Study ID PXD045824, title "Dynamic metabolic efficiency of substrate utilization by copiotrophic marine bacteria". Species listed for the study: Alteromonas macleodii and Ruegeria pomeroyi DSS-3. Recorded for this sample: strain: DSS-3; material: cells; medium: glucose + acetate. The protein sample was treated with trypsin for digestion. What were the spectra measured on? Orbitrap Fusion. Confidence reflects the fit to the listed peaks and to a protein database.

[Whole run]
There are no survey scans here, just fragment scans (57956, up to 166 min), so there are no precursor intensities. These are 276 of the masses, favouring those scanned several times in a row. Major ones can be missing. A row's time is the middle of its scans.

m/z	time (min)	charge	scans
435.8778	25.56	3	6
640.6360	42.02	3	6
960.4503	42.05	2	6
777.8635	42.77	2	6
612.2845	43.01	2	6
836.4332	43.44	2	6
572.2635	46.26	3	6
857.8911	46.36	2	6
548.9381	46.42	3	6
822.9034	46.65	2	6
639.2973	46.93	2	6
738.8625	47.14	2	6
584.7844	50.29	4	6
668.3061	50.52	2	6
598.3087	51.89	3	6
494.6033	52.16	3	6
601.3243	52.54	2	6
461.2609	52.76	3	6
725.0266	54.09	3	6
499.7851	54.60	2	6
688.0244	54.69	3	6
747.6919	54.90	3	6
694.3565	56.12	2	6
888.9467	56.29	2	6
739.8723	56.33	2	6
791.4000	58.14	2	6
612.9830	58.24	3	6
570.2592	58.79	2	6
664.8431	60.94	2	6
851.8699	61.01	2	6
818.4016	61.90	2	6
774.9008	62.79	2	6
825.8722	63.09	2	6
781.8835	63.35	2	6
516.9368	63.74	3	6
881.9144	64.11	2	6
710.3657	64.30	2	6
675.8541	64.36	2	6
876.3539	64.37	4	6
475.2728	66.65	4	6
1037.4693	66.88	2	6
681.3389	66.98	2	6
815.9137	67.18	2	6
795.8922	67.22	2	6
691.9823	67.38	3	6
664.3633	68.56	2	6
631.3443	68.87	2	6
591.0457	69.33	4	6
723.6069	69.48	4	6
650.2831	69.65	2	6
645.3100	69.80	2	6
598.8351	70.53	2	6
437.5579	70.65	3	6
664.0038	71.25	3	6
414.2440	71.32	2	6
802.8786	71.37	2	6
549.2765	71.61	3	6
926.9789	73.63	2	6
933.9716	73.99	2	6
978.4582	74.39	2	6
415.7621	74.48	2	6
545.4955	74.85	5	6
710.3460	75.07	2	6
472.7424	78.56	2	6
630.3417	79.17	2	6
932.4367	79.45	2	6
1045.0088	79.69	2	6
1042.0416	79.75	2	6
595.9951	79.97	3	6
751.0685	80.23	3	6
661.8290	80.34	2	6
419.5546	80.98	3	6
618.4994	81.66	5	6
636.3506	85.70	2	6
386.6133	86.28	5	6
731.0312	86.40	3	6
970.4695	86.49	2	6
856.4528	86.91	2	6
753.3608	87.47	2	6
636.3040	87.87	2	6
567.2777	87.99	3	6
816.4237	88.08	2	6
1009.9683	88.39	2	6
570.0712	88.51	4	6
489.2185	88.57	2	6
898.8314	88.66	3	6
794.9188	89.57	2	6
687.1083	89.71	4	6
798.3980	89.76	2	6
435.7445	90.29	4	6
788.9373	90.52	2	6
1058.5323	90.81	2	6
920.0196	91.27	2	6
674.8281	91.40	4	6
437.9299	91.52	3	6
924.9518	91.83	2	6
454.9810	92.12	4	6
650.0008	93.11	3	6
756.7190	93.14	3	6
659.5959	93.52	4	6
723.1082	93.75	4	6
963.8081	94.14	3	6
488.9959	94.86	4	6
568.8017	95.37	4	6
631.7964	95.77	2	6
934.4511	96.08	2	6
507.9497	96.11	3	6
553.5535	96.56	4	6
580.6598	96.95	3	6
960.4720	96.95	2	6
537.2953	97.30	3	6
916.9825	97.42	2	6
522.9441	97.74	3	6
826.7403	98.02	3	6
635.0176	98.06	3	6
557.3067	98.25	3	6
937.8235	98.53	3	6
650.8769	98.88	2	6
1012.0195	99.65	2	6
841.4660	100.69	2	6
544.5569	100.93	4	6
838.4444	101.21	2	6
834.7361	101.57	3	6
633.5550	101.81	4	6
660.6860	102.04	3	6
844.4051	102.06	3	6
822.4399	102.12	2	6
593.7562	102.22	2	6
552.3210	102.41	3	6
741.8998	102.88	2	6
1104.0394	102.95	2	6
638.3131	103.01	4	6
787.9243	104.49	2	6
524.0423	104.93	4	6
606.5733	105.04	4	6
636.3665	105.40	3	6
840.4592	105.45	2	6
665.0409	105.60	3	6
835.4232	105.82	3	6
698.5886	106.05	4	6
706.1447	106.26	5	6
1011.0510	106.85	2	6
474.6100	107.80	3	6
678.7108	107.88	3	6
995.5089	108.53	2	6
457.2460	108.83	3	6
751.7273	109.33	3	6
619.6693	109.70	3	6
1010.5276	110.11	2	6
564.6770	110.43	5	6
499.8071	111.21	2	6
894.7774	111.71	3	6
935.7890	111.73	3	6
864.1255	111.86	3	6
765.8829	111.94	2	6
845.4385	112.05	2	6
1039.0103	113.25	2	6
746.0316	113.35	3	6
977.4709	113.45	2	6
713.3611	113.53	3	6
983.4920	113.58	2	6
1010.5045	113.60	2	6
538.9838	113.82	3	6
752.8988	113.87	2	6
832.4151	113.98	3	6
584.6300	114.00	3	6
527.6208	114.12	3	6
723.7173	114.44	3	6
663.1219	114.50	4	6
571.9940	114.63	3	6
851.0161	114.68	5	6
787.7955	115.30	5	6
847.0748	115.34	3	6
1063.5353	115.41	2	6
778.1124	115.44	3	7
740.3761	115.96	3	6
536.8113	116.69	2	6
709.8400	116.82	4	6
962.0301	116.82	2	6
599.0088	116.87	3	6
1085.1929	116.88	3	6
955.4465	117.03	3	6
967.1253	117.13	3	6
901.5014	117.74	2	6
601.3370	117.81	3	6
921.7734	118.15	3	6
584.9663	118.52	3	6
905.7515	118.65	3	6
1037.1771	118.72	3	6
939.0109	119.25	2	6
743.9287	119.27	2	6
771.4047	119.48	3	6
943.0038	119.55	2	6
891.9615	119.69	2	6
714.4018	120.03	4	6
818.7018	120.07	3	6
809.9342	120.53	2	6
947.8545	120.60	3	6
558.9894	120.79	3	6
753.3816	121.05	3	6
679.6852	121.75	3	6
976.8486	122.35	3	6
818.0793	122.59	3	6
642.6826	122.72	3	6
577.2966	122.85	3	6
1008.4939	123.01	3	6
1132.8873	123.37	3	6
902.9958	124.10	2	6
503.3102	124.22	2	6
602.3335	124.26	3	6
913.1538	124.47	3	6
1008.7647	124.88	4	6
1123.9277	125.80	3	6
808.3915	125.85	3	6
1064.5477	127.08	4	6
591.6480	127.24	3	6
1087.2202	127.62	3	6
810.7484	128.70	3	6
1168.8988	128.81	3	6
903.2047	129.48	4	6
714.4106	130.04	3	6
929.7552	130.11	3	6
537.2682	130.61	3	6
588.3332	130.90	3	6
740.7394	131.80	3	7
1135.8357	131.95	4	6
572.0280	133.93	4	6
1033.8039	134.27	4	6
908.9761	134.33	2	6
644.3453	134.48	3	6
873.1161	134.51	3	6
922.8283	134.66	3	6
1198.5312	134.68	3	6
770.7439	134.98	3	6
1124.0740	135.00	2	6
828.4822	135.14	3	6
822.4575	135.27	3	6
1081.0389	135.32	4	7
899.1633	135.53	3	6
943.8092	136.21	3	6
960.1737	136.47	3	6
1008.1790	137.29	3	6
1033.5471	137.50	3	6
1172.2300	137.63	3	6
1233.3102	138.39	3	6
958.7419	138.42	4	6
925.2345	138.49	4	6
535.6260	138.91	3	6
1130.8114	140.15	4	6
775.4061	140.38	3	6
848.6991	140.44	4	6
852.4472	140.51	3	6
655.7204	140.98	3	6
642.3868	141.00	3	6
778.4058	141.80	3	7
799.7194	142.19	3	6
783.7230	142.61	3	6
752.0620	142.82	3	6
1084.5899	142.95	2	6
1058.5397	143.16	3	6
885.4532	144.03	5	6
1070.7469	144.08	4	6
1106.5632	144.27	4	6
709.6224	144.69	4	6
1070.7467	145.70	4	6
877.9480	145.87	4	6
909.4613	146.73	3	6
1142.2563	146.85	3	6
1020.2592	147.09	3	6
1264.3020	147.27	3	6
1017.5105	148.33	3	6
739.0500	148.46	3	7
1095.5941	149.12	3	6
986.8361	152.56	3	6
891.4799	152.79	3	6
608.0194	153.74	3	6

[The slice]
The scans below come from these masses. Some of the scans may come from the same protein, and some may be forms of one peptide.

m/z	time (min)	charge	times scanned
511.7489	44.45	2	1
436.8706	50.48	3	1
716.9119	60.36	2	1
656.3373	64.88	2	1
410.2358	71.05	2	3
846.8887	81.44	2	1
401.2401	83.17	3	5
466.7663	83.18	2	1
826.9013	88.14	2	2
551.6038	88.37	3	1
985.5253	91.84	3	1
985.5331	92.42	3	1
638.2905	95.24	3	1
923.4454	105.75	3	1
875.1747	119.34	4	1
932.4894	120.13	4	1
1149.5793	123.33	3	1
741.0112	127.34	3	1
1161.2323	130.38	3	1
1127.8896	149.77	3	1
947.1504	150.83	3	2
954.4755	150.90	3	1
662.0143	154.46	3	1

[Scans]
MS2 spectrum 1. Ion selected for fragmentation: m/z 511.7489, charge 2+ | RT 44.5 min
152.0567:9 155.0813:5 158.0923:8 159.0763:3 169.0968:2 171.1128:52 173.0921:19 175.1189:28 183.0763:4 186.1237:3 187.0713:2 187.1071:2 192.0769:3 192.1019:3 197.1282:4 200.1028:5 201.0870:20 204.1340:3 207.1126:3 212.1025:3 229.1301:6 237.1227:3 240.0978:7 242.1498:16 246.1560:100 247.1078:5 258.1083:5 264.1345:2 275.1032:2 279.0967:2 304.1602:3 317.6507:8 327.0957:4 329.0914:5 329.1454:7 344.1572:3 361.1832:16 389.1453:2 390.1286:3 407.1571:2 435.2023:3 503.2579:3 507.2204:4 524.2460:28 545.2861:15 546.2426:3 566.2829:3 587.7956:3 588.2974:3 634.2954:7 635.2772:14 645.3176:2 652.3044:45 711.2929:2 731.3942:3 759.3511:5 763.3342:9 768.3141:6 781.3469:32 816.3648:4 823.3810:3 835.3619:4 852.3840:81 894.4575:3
Annotation: {"175.1189": "y1 +R", "246.1560": "y2 +A", "361.1832": "y3 +D", "524.2460": "y4 +Y", "652.3044": "y5 +Q", "781.3469": "y6 +E", "852.3840": "y7 +A", "171.1128": "b2 +GI", "242.1498": "b3 +A", "158.0923": "y1-17", "229.1301": "y2-17", "344.1572": "y3-17", "507.2204": "y4-17", "634.2954": "y5-18", "635.2772": "y5-17", "317.6507": "y5-18^2+", "763.3342": "y6-18", "835.3619": "y7-17", "159.0763": "int. DA-28", "173.0921": "int. AE-28", "183.0763": "int. AE-18", "187.0713": "int. DA", "201.0870": "int. AE", "240.0978": "int. EQ-18", "258.1083": "int. EQ", "279.0967": "int. YD", "329.1454": "int. AEQ", "407.1571": "int. QYD"}
Best hit: GIAEQYDAR
Assignment confidence: high, 99%
Other contenders: n/a

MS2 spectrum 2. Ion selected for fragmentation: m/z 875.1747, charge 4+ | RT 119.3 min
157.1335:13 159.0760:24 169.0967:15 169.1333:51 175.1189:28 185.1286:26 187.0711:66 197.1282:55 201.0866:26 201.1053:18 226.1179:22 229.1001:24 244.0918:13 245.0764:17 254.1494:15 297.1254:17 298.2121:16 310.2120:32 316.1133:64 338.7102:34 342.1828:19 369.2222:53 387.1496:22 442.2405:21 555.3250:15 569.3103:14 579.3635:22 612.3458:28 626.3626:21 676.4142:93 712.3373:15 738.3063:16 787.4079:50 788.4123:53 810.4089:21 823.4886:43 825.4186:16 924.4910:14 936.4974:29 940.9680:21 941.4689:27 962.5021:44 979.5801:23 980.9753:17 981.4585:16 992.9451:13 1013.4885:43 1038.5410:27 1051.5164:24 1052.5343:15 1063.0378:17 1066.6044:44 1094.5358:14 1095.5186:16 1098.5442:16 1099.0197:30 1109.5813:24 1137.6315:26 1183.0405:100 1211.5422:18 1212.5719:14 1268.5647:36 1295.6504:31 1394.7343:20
Annotation: {"442.2405": "y4", "555.3250": "y5 +I", "626.3626": "y6 +A", "936.4974": "y8 +FY", "1051.5164": "y9 +D", "1211.5422": "y10 +C[Carbamidomethyl]", "1268.5647": "y11 +G", "254.1494": "b3 +GVP"}
Best hit: GVPVLVDGSQGAVHM[Oxidation]PVDVQDLGC[Carbamidomethyl]DFYAITGHK
Assignment confidence: fairly high, 90%
Other contenders: n/a
Probable co-eluting peptide: ADEAPMITLATAHPAKFPAAVEQASGVFPPLPPR (4+, m/z 875.21): y1 175.1189, b2 187.0711, b3 316.1133, y3 369.2222, b4 387.1496, y5 579.3635, y6 676.4142, y10 1066.6044, y13 1394.7343

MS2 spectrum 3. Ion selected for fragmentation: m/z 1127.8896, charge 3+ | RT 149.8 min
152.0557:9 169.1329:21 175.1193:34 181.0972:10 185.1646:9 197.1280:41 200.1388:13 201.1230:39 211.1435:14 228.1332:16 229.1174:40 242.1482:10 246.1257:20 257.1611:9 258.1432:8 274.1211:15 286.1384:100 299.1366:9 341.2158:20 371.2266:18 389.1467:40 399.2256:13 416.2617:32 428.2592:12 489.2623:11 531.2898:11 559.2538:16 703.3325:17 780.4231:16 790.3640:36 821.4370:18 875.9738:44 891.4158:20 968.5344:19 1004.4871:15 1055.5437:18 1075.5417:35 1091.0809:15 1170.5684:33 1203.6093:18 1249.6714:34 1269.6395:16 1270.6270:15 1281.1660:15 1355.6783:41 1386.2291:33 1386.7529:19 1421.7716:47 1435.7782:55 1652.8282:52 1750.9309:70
Annotation: no assignments
Best hit: unassigned

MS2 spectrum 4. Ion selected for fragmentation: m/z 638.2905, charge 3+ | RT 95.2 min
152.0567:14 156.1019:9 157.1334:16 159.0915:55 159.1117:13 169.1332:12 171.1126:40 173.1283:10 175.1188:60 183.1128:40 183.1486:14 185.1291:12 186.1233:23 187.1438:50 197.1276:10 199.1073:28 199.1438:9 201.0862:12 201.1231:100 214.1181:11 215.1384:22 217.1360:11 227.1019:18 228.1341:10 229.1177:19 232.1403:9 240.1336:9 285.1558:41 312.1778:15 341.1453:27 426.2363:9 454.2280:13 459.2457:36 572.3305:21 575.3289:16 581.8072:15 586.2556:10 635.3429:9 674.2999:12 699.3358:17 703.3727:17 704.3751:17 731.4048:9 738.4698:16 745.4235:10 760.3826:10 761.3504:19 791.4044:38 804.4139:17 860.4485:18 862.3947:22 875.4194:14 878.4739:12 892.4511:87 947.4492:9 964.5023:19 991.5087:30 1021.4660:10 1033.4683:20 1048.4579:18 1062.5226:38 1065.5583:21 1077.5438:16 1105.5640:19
Annotation: no assignments
Best hit: unidentified
Seems to contain ions of: EVPENLWQKC[Carbamidomethyl]DEC[Carbamidomethyl]GTMLFHR (4+, m/z 638.04): y1 175.1188, b2 229.1177, y2 312.1778, y3 459.2457, y4 572.3305, y5 703.3727, y6 804.4139, y8 1021.4660

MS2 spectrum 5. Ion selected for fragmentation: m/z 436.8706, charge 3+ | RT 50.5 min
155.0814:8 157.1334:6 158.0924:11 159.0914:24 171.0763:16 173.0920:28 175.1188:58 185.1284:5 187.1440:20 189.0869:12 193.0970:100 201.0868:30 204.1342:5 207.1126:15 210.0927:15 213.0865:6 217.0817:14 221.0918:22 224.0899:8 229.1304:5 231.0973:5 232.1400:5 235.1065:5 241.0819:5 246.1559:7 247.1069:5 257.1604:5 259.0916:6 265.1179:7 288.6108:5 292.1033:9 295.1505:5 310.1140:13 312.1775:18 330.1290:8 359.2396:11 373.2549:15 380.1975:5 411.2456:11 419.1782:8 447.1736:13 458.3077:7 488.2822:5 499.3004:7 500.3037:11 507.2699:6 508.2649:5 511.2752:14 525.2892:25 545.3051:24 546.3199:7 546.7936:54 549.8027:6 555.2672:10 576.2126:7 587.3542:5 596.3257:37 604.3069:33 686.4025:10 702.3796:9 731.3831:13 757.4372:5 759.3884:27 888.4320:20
Annotation: {"175.1188": "y1 +R", "312.1775": "y2 +H", "411.2456": "y3 +V", "525.2892": "y4 +N", "596.3257": "y5 +A", "759.3884": "y6 +Y", "380.1975": "y6^2+", "888.4320": "y7 +E", "221.0918": "b2 +GY", "158.0924": "y1-17", "295.1505": "y2-17", "508.2649": "y4-17", "193.0970": "a2", "330.1290": "int. AEE"}
Best hit: GYAEEYANVHR
Assignment confidence: high, 99%
Other contenders: n/a
Probable co-eluting peptide: HGDHEWGDVVR (3+, m/z 436.20): b3 310.1140, y3 373.2549, b4 447.1736, y4 488.2822, y5 545.3051, b5 576.2126, y6 731.3831

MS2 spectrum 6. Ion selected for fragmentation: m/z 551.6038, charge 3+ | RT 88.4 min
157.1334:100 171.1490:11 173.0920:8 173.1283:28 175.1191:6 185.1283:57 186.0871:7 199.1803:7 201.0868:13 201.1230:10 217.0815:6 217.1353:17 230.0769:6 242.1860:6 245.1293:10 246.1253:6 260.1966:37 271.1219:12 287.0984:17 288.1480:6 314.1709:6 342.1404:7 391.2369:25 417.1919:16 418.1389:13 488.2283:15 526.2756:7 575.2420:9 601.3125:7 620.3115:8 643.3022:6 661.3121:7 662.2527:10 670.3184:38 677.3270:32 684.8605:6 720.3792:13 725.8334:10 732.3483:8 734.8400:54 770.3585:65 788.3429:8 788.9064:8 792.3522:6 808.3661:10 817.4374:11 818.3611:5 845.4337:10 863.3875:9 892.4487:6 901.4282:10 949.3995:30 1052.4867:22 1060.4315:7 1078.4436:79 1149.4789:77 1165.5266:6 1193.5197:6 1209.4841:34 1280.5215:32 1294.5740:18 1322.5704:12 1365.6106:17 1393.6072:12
Annotation: {"260.1966": "y2 +IK", "391.2369": "y3 +M", "620.3115": "y6 +GGD", "677.3270": "y7 +G", "808.3661": "y8 +M", "1052.4867": "y10 +PF", "670.3184": "y12^2+ +MR", "734.8400": "y13^2+ +E", "770.3585": "y14^2+ +A", "185.1283": "b2 +LA", "314.1709": "b3 +E", "601.3125": "b5 +MR", "845.4337": "b7 +PF", "1393.6072": "b13", "242.1860": "y2-18", "661.3121": "y12-18^2+", "725.8334": "y13-18^2+", "157.1334": "a2", "817.4374": "a7", "1365.6106": "a13", "173.0920": "int. AE-28", "201.0868": "int. AE", "217.1353": "int. PF-28", "230.0769": "int. GGD", "245.1293": "int. PF", "287.0984": "int. GGGD", "288.1480": "int. MR", "417.1919": "int. EMR", "488.2283": "int. AEMR"}
Best hit: LAEMRPFMGGGDMIK
Assignment confidence: high, 99%
Other contenders: n/a

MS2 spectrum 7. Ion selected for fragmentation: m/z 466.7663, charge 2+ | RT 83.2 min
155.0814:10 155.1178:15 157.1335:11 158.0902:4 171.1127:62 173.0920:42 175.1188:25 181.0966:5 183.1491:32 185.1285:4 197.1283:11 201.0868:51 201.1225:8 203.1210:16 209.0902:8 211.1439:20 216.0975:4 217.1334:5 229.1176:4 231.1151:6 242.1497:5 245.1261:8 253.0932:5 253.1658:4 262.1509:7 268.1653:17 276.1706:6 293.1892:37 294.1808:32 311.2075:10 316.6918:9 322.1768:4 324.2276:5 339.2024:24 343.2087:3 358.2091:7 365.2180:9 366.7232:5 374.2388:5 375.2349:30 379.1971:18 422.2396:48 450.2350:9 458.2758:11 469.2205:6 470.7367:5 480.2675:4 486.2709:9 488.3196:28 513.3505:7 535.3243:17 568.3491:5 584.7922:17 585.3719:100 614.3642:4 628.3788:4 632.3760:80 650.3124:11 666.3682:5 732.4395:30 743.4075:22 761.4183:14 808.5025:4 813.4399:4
Annotation: {"175.1188": "y1 +R", "262.1509": "y2 +S", "375.2349": "y3 +L", "488.3196": "y4 +I", "585.3719": "y5 +P", "293.1892": "y5^2+", "732.4395": "y6 +F", "366.7232": "y6^2+", "201.0868": "b2 +AE", "158.0902": "y1-17", "245.1261": "y2-17", "358.2091": "y3-17", "568.3491": "y5-17", "422.2396": "y7-18^2+", "173.0920": "a2", "183.1491": "int. PI-28", "201.1225": "int. LS", "211.1439": "int. PI", "324.2276": "int. PIL"}
Best hit: AEFPILSR
Assignment confidence: fairly high, 90%
Other contenders: n/a

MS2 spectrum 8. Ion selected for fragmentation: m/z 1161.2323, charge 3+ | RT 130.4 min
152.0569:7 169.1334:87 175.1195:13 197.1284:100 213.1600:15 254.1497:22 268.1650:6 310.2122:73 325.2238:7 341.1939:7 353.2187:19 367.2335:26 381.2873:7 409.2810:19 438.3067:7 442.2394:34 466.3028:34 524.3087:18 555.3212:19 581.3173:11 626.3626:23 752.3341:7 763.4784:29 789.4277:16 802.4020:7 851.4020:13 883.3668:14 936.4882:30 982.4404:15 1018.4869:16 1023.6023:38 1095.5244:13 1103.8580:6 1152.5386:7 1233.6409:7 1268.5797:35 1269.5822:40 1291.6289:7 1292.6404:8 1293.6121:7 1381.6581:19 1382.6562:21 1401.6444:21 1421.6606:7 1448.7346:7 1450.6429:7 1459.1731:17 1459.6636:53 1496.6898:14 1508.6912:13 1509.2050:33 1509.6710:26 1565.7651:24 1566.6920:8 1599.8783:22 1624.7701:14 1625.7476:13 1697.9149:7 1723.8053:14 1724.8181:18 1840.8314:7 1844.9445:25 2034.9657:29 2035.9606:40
Compared with scan 2, this peptide measures about 15.99 Da lighter. Recurring here: scan 2's b3, y4, y5, y6, y8 and y11.
Annotation: {"341.1939": "y3 +GHK", "442.2394": "y4 +T", "555.3212": "y5 +I", "626.3626": "y6 +A", "789.4277": "y7 +Y", "936.4882": "y8 +F", "1268.5797": "y11 +GC[Carbamidomethyl]D", "1381.6581": "y12 +L", "1496.6898": "y13 +D", "1624.7701": "y14 +Q", "1723.8053": "y15 +V", "2034.9657": "y18 +PVD", "1401.6444": "y26^2+", "1459.1731": "y27^2+ +D", "1508.6912": "y28^2+ +V", "254.1497": "b3 +GVP", "353.2187": "b4 +V", "466.3028": "b5 +L", "1450.6429": "y27-17^2+", "325.2238": "a4", "438.3067": "a5", "310.2122": "int. PVL", "409.2810": "int. VPVL", "524.3087": "int. PVLVD", "1269.5822": "y11 isotope", "1382.6562": "y12 isotope", "1459.6636": "y27^2+ isotope", "1509.2050": "y28^2+ isotope", "1724.8181": "y15 isotope", "2035.9606": "y18 isotope"}
Best hit: GVPVLVDGSQGAVHMPVDVQDLGC[Carbamidomethyl]DFYAITGHK
Assignment confidence: high, 99%
Other contenders: n/a

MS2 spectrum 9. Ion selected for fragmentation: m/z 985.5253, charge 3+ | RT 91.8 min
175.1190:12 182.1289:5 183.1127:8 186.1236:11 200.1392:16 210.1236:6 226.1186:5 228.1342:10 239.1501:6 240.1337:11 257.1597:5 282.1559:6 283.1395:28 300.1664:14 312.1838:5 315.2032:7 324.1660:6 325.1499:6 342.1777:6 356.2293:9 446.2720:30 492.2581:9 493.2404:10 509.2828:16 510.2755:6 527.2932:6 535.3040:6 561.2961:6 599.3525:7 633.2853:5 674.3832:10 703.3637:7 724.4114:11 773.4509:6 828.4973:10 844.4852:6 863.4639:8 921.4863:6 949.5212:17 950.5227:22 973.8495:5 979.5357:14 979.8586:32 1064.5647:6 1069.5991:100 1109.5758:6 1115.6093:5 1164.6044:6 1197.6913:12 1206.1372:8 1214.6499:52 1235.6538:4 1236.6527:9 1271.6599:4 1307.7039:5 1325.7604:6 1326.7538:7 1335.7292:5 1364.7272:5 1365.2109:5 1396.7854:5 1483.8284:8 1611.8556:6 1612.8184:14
Annotation: {"175.1190": "y1 +R", "446.2720": "y4 +AVT", "561.2961": "y5 +D", "674.3832": "y6 +I", "773.4509": "y7 +V", "844.4852": "y8 +A", "1069.5991": "y10 +PQ", "535.3040": "y10^2+", "1197.6913": "y11 +K", "599.3525": "y11^2+", "1325.7604": "y12 +Q", "1396.7854": "y13 +A", "1483.8284": "y14 +S", "863.4639": "y17^2+ +NGA", "1109.5758": "y21^2+", "1214.6499": "y23^2+ +PL", "228.1342": "b2 +QV", "342.1777": "b3 +N", "527.2932": "b5 +GK", "1206.1372": "y23-17^2+", "210.1236": "b2-18", "324.1660": "b3-18", "325.1499": "b3-17", "509.2828": "b5-18", "200.1392": "a2", "979.5357": "parent-18^3+", "979.8586": "parent-17^3+", "186.1236": "int. GK", "226.1186": "int. PQ", "257.1597": "int. QK", "300.1664": "int. NGK", "703.3637": "int. PLTYLD", "1326.7538": "y12 isotope"}
Best hit: QVNGKPLTYLDNGASAQKPQAVIDAVTR
Assignment confidence: high, 99%
Other contenders: n/a
Probable co-eluting peptide: DAVAFEVATNPGAPAGPLNR (2+, m/z 984.00): b6 633.2853, y7 724.4114, y10 949.5212, y12 1164.6044, y13 1235.6538

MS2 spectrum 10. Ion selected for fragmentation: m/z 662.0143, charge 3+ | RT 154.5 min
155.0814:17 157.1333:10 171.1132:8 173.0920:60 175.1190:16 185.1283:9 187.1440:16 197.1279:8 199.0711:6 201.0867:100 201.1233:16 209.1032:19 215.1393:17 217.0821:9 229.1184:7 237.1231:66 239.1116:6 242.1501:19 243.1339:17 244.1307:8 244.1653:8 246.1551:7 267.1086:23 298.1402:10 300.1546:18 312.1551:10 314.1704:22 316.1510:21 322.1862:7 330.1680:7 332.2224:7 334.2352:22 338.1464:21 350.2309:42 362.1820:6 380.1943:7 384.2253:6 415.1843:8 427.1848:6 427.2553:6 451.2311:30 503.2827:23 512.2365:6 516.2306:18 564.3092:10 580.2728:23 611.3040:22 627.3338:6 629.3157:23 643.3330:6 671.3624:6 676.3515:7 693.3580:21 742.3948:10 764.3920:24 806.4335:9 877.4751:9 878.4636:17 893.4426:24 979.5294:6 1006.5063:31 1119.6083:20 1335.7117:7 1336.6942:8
Annotation: {"237.1231": "y2 +FA", "201.0867": "b2 +AE", "300.1546": "b3 +V", "415.1843": "b4 +D", "516.2306": "b5 +T", "629.3157": "b6 +L", "742.3948": "b7 +I", "611.3040": "b6-18", "173.0920": "a2", "298.1402": "int. VDT-18", "312.1551": "int. DTL-18", "314.1704": "int. IEA", "316.1510": "int. VDT", "322.1862": "int. LAH", "330.1680": "int. DTL", "338.1464": "int. AHE", "362.1820": "int. HEL-18", "380.1943": "int. HEL", "427.2553": "int. LIEA", "451.2311": "int. ELAH"}
Best hit: AEVDTLIEALELAHELFA
Assignment confidence: fairly high, 90%
Other contenders: n/a

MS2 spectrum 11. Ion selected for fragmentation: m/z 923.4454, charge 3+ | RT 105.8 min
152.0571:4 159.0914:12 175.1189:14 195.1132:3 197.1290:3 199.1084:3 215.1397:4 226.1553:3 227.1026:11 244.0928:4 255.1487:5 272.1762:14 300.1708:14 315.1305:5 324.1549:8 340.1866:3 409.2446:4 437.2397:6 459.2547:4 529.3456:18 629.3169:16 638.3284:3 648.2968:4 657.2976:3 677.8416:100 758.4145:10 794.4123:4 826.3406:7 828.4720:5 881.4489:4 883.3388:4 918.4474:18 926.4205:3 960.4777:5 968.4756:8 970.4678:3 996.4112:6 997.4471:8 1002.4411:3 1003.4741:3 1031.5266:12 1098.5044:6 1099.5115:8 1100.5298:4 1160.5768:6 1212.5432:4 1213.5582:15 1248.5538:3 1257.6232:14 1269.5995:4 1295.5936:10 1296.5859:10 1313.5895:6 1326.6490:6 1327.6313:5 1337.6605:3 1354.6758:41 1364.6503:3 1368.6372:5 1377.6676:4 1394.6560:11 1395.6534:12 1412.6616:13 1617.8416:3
Annotation: no assignments
Best hit: no peptide assigned

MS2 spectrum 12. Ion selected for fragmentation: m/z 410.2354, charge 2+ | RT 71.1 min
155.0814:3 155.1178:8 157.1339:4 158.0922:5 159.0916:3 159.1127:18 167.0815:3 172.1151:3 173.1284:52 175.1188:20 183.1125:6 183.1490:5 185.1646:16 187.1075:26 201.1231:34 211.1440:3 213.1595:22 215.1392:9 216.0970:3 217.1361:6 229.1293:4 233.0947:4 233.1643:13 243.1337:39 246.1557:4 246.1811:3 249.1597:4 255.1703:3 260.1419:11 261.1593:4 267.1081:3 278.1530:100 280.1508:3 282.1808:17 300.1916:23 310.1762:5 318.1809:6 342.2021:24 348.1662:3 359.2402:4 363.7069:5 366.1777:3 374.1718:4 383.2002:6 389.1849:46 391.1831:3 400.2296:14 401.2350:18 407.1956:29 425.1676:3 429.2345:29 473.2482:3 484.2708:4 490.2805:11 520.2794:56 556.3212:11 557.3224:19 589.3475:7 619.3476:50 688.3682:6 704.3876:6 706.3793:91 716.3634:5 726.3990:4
Annotation: {"278.1530": "y2 +MK", "407.1956": "y3 +E", "520.2794": "y4 +L", "619.3476": "y5 +V", "310.1762": "y5^2+", "706.3793": "y6 +S", "201.1231": "b2 +LS", "300.1916": "b3 +V", "260.1419": "y2-18", "389.1849": "y3-18", "688.3682": "y6-18", "183.1125": "b2-18", "282.1808": "b3-18", "173.1284": "a2", "159.1127": "int. SV-28", "185.1646": "int. VL-28", "187.1075": "int. SV", "213.1595": "int. VL", "215.1392": "int. LE-28", "243.1337": "int. LE", "342.2021": "int. VLE", "374.1718": "int. LEM", "429.2345": "int. SVLE"}
Best hit: LSVLEMK
Assignment confidence: high, 99%
Other contenders: n/a

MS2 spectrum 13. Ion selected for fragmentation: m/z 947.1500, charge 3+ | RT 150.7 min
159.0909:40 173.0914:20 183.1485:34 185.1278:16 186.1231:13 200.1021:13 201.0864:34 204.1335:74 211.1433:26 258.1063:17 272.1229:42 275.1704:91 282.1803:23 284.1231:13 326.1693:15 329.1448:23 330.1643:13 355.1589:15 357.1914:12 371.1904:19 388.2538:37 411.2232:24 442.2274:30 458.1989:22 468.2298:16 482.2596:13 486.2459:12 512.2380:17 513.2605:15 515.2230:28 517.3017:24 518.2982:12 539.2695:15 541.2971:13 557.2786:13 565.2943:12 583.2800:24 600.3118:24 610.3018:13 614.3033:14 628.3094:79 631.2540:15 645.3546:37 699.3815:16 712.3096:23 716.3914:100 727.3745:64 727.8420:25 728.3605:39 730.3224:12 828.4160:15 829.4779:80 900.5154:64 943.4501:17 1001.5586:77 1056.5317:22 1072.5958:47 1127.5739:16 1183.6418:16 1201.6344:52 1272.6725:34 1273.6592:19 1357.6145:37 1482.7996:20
Annotation: {"204.1335": "y2 +GK", "275.1704": "y3 +A", "388.2538": "y4 +I", "517.3017": "y5 +E", "645.3546": "y6 +Q", "716.3914": "y7 +A", "829.4779": "y8 +L", "900.5154": "y9 +A", "1001.5586": "y10 +T", "1072.5958": "y11 +A", "1201.6344": "y12 +E", "1272.6725": "y13 +A", "1482.7996": "y15 +PL", "272.1229": "b3 +AAE", "458.1989": "b4 +W", "515.2230": "b5 +G", "628.3094": "b6 +L", "727.3745": "b7 +V", "828.4160": "b8 +T", "943.4501": "b9 +D", "1056.5317": "b10 +L", "1127.5739": "b11 +A", "1357.6145": "b13 +DD", "186.1231": "y2-18", "610.3018": "b6-18", "600.3118": "a6", "699.3815": "a7", "173.0914": "int. AT", "183.1485": "int. PL-28", "185.1278": "int. LA", "200.1021": "int. AQ", "201.0864": "int. AE", "211.1433": "int. PL", "258.1063": "int. QE", "282.1803": "int. PLA", "326.1693": "int. DPL", "329.1448": "int. AQE", "330.1643": "int. TDL", "357.1914": "int. WGL", "371.1904": "int. QEI", "411.2232": "int. PLAE", "442.2274": "int. LAQE", "482.2596": "int. PLAEA", "159.0909": "imm(W)"}
Best hit: AAEWGLVTDLADDPLAEATALAQEIAGK
Assignment confidence: high, 99%
Other contenders: n/a

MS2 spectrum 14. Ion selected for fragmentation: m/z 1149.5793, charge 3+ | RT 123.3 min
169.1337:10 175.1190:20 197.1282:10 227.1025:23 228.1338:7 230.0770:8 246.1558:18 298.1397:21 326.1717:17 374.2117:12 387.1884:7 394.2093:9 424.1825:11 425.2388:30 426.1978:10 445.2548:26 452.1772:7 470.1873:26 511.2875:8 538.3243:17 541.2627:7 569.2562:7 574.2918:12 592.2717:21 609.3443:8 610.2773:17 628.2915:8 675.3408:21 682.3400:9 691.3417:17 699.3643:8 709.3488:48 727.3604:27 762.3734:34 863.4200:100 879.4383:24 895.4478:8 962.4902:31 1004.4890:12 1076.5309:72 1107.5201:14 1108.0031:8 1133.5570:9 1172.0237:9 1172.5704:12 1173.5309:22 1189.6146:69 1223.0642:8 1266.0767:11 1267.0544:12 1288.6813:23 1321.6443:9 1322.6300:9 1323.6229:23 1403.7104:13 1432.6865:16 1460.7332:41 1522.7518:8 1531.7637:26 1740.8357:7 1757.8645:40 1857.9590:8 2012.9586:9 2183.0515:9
Annotation: no assignments
Best hit: unassigned

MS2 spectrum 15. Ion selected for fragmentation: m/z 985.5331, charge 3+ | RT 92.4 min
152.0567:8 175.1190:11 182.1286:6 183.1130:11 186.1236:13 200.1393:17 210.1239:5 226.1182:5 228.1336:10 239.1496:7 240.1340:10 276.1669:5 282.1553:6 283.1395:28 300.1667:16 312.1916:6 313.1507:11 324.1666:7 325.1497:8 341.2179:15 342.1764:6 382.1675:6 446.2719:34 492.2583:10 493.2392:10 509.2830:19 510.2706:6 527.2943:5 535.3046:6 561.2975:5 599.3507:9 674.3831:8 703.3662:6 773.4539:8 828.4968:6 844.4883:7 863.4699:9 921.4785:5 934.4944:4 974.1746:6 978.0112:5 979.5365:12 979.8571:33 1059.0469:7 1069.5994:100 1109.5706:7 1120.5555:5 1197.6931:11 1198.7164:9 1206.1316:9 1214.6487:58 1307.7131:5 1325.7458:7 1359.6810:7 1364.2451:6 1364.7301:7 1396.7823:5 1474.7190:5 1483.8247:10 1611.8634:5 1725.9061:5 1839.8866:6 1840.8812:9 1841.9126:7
The same precursor as scan 9. Shared peaks include that scan's y11, y11^2+, y12, y13, y14, y17^2+, y21^2+ and y23^2+.
Annotation: {"175.1190": "y1 +R", "276.1669": "y2 +T", "446.2719": "y4 +AV", "561.2975": "y5 +D", "674.3831": "y6 +I", "773.4539": "y7 +V", "844.4883": "y8 +A", "1069.5994": "y10 +PQ", "535.3046": "y10^2+", "1197.6931": "y11 +K", "599.3507": "y11^2+", "1325.7458": "y12 +Q", "1396.7823": "y13 +A", "1483.8247": "y14 +S", "1611.8634": "y16 +GA", "1725.9061": "y17 +N", "863.4699": "y17^2+", "1059.0469": "y20^2+ +YLD", "1109.5706": "y21^2+ +T", "1214.6487": "y23^2+ +PL", "228.1336": "b2 +QV", "342.1764": "b3 +N", "527.2943": "b5 +GK", "1206.1316": "y23-17^2+", "210.1239": "b2-18", "324.1666": "b3-18", "325.1497": "b3-17", "382.1675": "b4-17", "509.2830": "b5-18", "510.2706": "b5-17", "934.4944": "b18-18^2+", "200.1393": "a2", "979.5365": "parent-18^3+", "979.8571": "parent-17^3+", "186.1236": "int. GK", "226.1182": "int. PQ", "300.1667": "int. NGK", "312.1916": "int. PLT", "703.3662": "int. PLTYLD"}
Best hit: QVNGKPLTYLDNGASAQKPQAVIDAVTR
Assignment confidence: fairly high, 90%
Other contenders: n/a

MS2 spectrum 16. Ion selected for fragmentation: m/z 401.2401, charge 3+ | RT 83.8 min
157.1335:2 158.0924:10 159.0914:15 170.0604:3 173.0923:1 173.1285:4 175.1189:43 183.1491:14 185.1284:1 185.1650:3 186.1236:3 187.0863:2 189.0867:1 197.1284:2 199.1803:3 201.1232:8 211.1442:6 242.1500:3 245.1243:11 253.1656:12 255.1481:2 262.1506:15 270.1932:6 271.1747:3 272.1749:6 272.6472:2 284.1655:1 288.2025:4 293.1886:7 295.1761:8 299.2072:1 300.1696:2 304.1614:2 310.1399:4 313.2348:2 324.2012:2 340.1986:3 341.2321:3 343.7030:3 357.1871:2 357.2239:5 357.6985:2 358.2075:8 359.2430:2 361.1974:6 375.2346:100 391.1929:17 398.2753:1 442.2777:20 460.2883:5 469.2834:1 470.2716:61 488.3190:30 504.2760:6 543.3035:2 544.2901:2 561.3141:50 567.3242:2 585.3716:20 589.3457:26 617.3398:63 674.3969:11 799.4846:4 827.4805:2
Relative to scan 7, this peptide measures about 269.18 Da heavier. The peaks in common include that scan's y1, y2, y3, y4, y5 and y5^2+. Shifted by that mass: that scan's b2 to 470.2716 (b4 here).
Annotation: {"175.1189": "y1 +R", "262.1506": "y2 +S", "375.2346": "y3 +L", "488.3190": "y4 +I", "585.3716": "y5 +P", "293.1886": "y5^2+", "270.1932": "b2 +IR", "341.2321": "b3 +A", "470.2716": "b4 +E", "617.3398": "b5 +F", "357.6985": "b6^2+ +P", "827.4805": "b7 +I", "158.0924": "y1-17", "245.1243": "y2-17", "357.2239": "y3-18", "358.2075": "y3-17", "253.1656": "b2-17", "324.2012": "b3-17", "300.1696": "b5-18^2+", "313.2348": "a3", "442.2777": "a4", "589.3457": "a5", "799.4846": "a7", "173.1285": "int. LS-28", "183.1491": "int. PI-28", "201.1232": "int. LS", "211.1442": "int. PI", "357.1871": "int. RAE"}
Best hit: IRAEFPILSR
Assignment confidence: high, 99%
Other contenders: n/a

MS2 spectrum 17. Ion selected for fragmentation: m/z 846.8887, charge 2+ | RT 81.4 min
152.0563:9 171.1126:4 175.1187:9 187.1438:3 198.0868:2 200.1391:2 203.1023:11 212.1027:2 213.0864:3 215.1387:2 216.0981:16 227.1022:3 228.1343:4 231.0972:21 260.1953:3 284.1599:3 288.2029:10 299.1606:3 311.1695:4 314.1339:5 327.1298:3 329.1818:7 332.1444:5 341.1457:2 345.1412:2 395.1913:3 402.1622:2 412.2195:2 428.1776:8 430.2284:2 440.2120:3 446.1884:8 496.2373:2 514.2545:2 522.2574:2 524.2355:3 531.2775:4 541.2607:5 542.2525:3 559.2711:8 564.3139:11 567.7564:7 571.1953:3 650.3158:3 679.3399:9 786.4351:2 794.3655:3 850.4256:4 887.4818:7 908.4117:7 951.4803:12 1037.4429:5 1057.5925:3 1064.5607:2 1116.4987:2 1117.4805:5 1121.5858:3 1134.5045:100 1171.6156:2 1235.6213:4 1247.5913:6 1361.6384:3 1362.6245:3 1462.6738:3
Annotation: {"175.1187": "y1 +R", "288.2029": "y2 +L", "564.3139": "y4 +FE", "679.3399": "y5 +D", "794.3655": "y6 +D", "908.4117": "y7 +N", "1037.4429": "y8 +E", "1134.5045": "y9 +P", "567.7564": "y9^2+", "1247.5913": "y10 +L", "1361.6384": "y11 +N", "1462.6738": "y12 +T", "231.0972": "b2 +TE", "332.1444": "b3 +T", "446.1884": "b4 +N", "559.2711": "b5 +L", "1116.4987": "y9-18", "1117.4805": "y9-17", "213.0864": "b2-18", "314.1339": "b3-18", "428.1776": "b4-18", "541.2607": "b5-18", "203.1023": "a2", "531.2775": "a5", "198.0868": "int. TN-18", "216.0981": "int. TN", "227.1022": "int. PE", "327.1298": "int. ETN-18", "341.1457": "int. PEN", "345.1412": "int. ETN", "571.1953": "int. PENDD"}
Best hit: TETNLPENDDFELR
Assignment confidence: high, 99%
Other contenders: n/a
Probable co-eluting peptide: VAGTENGITSLQM[Oxidation]DIK (2+, m/z 846.93): b2 171.1126, b3 228.1343, y2 260.1953, b4 329.1818, y4 522.2574, y5 650.3158, y8 951.4803, y9 1064.5607, y10 1121.5858, y11 1235.6213

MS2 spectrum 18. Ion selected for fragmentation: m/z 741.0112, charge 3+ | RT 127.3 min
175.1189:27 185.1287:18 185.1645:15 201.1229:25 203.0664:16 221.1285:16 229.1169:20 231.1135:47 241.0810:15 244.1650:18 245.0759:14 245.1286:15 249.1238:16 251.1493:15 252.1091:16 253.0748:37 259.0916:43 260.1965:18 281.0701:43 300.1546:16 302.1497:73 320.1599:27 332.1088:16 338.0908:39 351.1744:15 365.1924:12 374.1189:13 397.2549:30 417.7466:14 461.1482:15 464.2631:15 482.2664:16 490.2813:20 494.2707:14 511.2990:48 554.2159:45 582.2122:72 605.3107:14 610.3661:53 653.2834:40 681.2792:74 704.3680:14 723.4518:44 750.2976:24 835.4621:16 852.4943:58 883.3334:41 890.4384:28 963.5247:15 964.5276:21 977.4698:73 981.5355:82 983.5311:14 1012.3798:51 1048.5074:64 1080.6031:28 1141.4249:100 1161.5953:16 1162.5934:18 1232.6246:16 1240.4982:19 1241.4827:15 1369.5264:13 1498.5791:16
Annotation: no assignments
Best hit: unidentified

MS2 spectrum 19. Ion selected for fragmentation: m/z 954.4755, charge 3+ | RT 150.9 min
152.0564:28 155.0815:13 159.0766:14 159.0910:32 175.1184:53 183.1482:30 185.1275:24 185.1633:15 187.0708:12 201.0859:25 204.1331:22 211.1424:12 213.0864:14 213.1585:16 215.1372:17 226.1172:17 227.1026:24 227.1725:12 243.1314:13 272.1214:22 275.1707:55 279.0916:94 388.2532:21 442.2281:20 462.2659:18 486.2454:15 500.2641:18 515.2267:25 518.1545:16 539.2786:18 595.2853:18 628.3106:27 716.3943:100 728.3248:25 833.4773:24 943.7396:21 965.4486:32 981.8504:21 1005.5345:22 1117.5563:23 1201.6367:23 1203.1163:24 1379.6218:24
Annotation: {"204.1331": "y2 +GK", "275.1707": "y3 +A", "388.2532": "y4 +I", "716.3943": "y7 +AQE", "1201.6367": "y12", "1117.5563": "y22^2+", "272.1214": "b3 +AAE", "515.2267": "b5 +WG", "628.3106": "b6 +L", "965.4486": "b9 +VTD[Cation:Na]", "1379.6218": "b13", "500.2641": "y5-17", "442.2281": "int. LAQE", "159.0910": "imm(W)"}
Best hit: AAEWGLVTDLADDPLAEATALAQEIAGK with a sodium ion in place of a proton (+21.982 Da); the site is not settled
Assignment confidence: low, 40%
Other contenders: n/a

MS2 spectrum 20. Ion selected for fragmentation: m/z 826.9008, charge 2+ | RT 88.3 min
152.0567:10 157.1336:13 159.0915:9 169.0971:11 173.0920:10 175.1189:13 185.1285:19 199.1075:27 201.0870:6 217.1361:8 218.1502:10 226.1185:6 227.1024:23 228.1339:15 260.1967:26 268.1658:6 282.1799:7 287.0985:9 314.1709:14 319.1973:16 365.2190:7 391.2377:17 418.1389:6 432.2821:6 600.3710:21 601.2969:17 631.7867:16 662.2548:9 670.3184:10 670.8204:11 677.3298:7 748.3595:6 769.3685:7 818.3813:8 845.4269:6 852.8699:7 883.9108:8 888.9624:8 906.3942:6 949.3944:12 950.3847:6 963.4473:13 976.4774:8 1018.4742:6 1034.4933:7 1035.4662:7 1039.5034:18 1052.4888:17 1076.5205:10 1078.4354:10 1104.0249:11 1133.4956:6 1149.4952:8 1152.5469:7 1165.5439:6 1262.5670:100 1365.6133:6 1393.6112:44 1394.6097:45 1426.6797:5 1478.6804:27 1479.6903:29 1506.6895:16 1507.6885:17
The same neutral mass as scan 6, at another charge and at about the same time. Recurring here: scan 6's b3, b7, b13, y2, y3, y7, y10 and y12^2+.
Annotation: {"260.1967": "y2 +IK", "391.2377": "y3 +M", "677.3298": "y7", "1052.4888": "y10 +PFM", "670.3184": "y12^2+ +MR", "185.1285": "b2 +LA", "314.1709": "b3 +E", "845.4269": "b7", "976.4774": "b8 +M", "1262.5670": "b12", "631.7867": "b12^2+", "1393.6112": "b13 +M", "1506.6895": "b14 +I", "1035.4662": "y10-17", "157.1336": "a2", "1365.6133": "a13", "818.3813": "parent-17^2+", "287.0985": "int. GGGD", "670.8204": "y12^2+ isotope", "1394.6097": "b13 isotope", "1507.6885": "b14 isotope"}
Best hit: LAEMRPFMGGGDMIK
Assignment confidence: high, 99%
Other contenders: n/a

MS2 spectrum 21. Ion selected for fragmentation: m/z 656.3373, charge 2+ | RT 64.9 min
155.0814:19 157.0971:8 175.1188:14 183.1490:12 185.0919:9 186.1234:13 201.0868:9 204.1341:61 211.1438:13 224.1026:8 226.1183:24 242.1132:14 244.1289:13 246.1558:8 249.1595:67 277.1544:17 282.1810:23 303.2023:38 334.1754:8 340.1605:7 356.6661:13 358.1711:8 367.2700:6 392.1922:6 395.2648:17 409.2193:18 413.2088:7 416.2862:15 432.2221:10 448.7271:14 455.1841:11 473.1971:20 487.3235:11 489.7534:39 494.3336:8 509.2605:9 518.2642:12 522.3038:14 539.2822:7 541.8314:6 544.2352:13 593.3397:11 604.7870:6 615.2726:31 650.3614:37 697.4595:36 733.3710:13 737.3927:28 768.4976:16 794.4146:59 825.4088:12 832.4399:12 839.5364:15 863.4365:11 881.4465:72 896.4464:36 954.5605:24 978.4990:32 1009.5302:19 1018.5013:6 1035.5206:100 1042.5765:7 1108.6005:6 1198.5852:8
Annotation: {"175.1188": "y1 +R", "246.1558": "y2 +A", "409.2193": "y3 +Y", "522.3038": "y4 +I", "593.3397": "y5 +A", "650.3614": "y6 +G", "737.3927": "y7 +S", "794.4146": "y8 +G", "881.4465": "y9 +S", "978.4990": "y10 +P", "489.7534": "y10^2+", "1035.5206": "y11 +G", "1198.5852": "y12 +Y", "277.1544": "b2 +LY", "334.1754": "b3 +G", "518.2642": "b5 +PS", "392.1922": "y3-17", "863.4365": "y9-18", "432.2221": "y9-18^2+", "1018.5013": "y11-17", "509.2605": "y11-18^2+", "249.1595": "a2", "155.0814": "int. GP", "157.0971": "int. PS-28", "185.0919": "int. PS", "224.1026": "int. GPS-18", "242.1132": "int. GPS"}
Best hit: LYGPSGSGAIYAR
Assignment confidence: high, 99%
Other contenders: n/a
Probable co-eluting peptide: GGDKDAAPLALVGK (2+, m/z 656.37): y2 204.1341, y3 303.2023, b4 358.1711, y4 416.2862, b5 473.1971, y5 487.3235, b6 544.2352, b7 615.2726, y7 697.4595, y8 768.4976, b9 825.4088, y9 839.5364, b10 896.4464, y10 954.5605, b11 1009.5302, b12 1108.6005

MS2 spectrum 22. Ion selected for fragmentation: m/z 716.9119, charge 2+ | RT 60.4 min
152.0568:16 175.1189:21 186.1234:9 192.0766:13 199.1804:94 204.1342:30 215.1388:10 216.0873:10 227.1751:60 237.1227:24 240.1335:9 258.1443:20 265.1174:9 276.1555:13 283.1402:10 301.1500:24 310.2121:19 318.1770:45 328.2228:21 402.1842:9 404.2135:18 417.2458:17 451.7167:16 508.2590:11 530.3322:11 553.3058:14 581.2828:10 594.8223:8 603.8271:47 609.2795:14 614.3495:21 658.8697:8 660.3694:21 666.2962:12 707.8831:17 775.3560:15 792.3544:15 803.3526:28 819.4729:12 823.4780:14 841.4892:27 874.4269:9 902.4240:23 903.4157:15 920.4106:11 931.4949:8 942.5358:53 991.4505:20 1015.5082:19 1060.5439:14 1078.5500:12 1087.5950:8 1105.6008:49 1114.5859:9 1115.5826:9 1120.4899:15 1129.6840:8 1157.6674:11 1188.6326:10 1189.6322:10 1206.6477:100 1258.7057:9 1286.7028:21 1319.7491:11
Annotation: {"276.1555": "y2 +EK", "404.2135": "y4 +GA", "614.3495": "y6 +PI", "841.4892": "y8 +AR", "942.5358": "y9 +T", "1105.6008": "y10 +Y", "553.3058": "y10^2+", "1206.6477": "y11 +T", "603.8271": "y11^2+", "660.3694": "y12^2+ +L", "227.1751": "b2 +LL", "328.2228": "b3 +T", "819.4729": "b7", "1157.6674": "b11", "1286.7028": "b12 +E", "258.1443": "y2-18", "823.4780": "y8-18", "1087.5950": "y10-18", "1188.6326": "y11-18", "594.8223": "y11-18^2+", "310.2121": "b3-18", "199.1804": "a2", "215.1388": "int. LT", "237.1227": "int. TY-28", "265.1174": "int. TY", "1189.6322": "y11-18 isotope"}
Best hit: LLTYTARPIGAEK
Assignment confidence: high, 99%
Other contenders: n/a
Probable co-eluting peptide: LAQEAQMEVEER (2+, m/z 716.84): y1 175.1189, y6 792.3544, y7 920.4106, y8 991.4505, y9 1120.4899

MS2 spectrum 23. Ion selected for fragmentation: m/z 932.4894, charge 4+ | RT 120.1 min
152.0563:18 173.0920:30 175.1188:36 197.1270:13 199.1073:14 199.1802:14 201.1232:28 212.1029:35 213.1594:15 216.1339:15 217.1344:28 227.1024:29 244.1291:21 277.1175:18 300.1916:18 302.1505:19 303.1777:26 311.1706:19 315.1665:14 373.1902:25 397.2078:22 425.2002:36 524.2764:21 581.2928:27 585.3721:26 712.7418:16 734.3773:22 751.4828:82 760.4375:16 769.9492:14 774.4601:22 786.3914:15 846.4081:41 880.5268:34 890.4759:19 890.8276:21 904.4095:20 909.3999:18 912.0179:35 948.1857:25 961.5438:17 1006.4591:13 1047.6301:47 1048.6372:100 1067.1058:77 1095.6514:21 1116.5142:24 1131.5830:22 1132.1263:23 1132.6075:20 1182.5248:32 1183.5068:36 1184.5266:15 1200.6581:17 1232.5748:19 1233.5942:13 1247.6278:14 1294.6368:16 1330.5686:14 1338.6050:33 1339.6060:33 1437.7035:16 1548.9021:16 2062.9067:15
Annotation: no assignments
Best hit: no peptide assigned

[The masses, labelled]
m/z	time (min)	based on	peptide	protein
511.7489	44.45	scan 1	GIAEQYDAR	Transcriptional regulator, MarR family (Q5LVL3)
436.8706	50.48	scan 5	GYAEEYANVHR	sufS
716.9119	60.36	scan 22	LLTYTARPIGAEK	Enoyl-CoA hydratase/isomerase family protein (Q5LP27)
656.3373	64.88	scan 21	LYGPSGSGAIYAR	sufS
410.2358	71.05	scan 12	LSVLEMK	Enoyl-CoA hydratase/isomerase family protein (Q5LP27)
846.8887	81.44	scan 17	TETNLPENDDFELR	Transcriptional regulator, MarR family (Q5LVL3)
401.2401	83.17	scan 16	IRAEFPILSR	sufS
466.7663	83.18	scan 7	AEFPILSR	sufS
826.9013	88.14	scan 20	LAEMRPFMGGGDMIK	sufS
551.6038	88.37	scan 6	LAEMRPFMGGGDMIK	sufS
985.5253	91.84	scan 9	QVNGKPLTYLDNGASAQKPQAVIDAVTR	sufS
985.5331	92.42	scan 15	QVNGKPLTYLDNGASAQKPQAVIDAVTR	sufS
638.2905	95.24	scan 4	unassigned	-
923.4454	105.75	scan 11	unassigned	-
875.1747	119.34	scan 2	GVPVLVDGSQGAVHM[Oxidation]PVDVQDLGC[Carbamidomethyl]DFYAITGHK	sufS
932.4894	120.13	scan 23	unassigned	-
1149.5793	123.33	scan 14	unassigned	-
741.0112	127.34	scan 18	unassigned	-
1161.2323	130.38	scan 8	GVPVLVDGSQGAVHMPVDVQDLGC[Carbamidomethyl]DFYAITGHK	sufS
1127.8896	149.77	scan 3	unassigned	-
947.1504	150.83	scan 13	AAEWGLVTDLADDPLAEATALAQEIAGK	Enoyl-CoA hydratase/isomerase family protein (Q5LP27)
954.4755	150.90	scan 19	AAEWGLVTDLADDPLAEATALAQEIAGK + a sodium ion in place of a proton (+21.982 Da) (site open) (only a guess)	Enoyl-CoA hydratase/isomerase family protein (Q5LP27), if the peptide is right
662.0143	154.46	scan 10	AEVDTLIEALELAHELFA	sufS

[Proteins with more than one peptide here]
- Scans 1 and 17: 2 peptides of Transcriptional regulator, MarR family (SPO0687, Q5LVL3). These scans cover residues 2-15 and 118-126 of its 150 residues.
- Scans 2, 5, 6, 7, 8, 9, 10, 15, 16, 20 and 21: 8 peptides of Cysteine desulfurase (sufS, Q5LRV9). These scans cover residues 7-55, 193-238, 242-256 and 389-406 of its 406 residues.
- Scans 12, 13 and 22: 3 peptides of Enoyl-CoA hydratase/isomerase family protein (SPO3025, Q5LP27). These scans cover residues 134-140 and 164-204 of its 260 residues. Scan 19 may belong here too.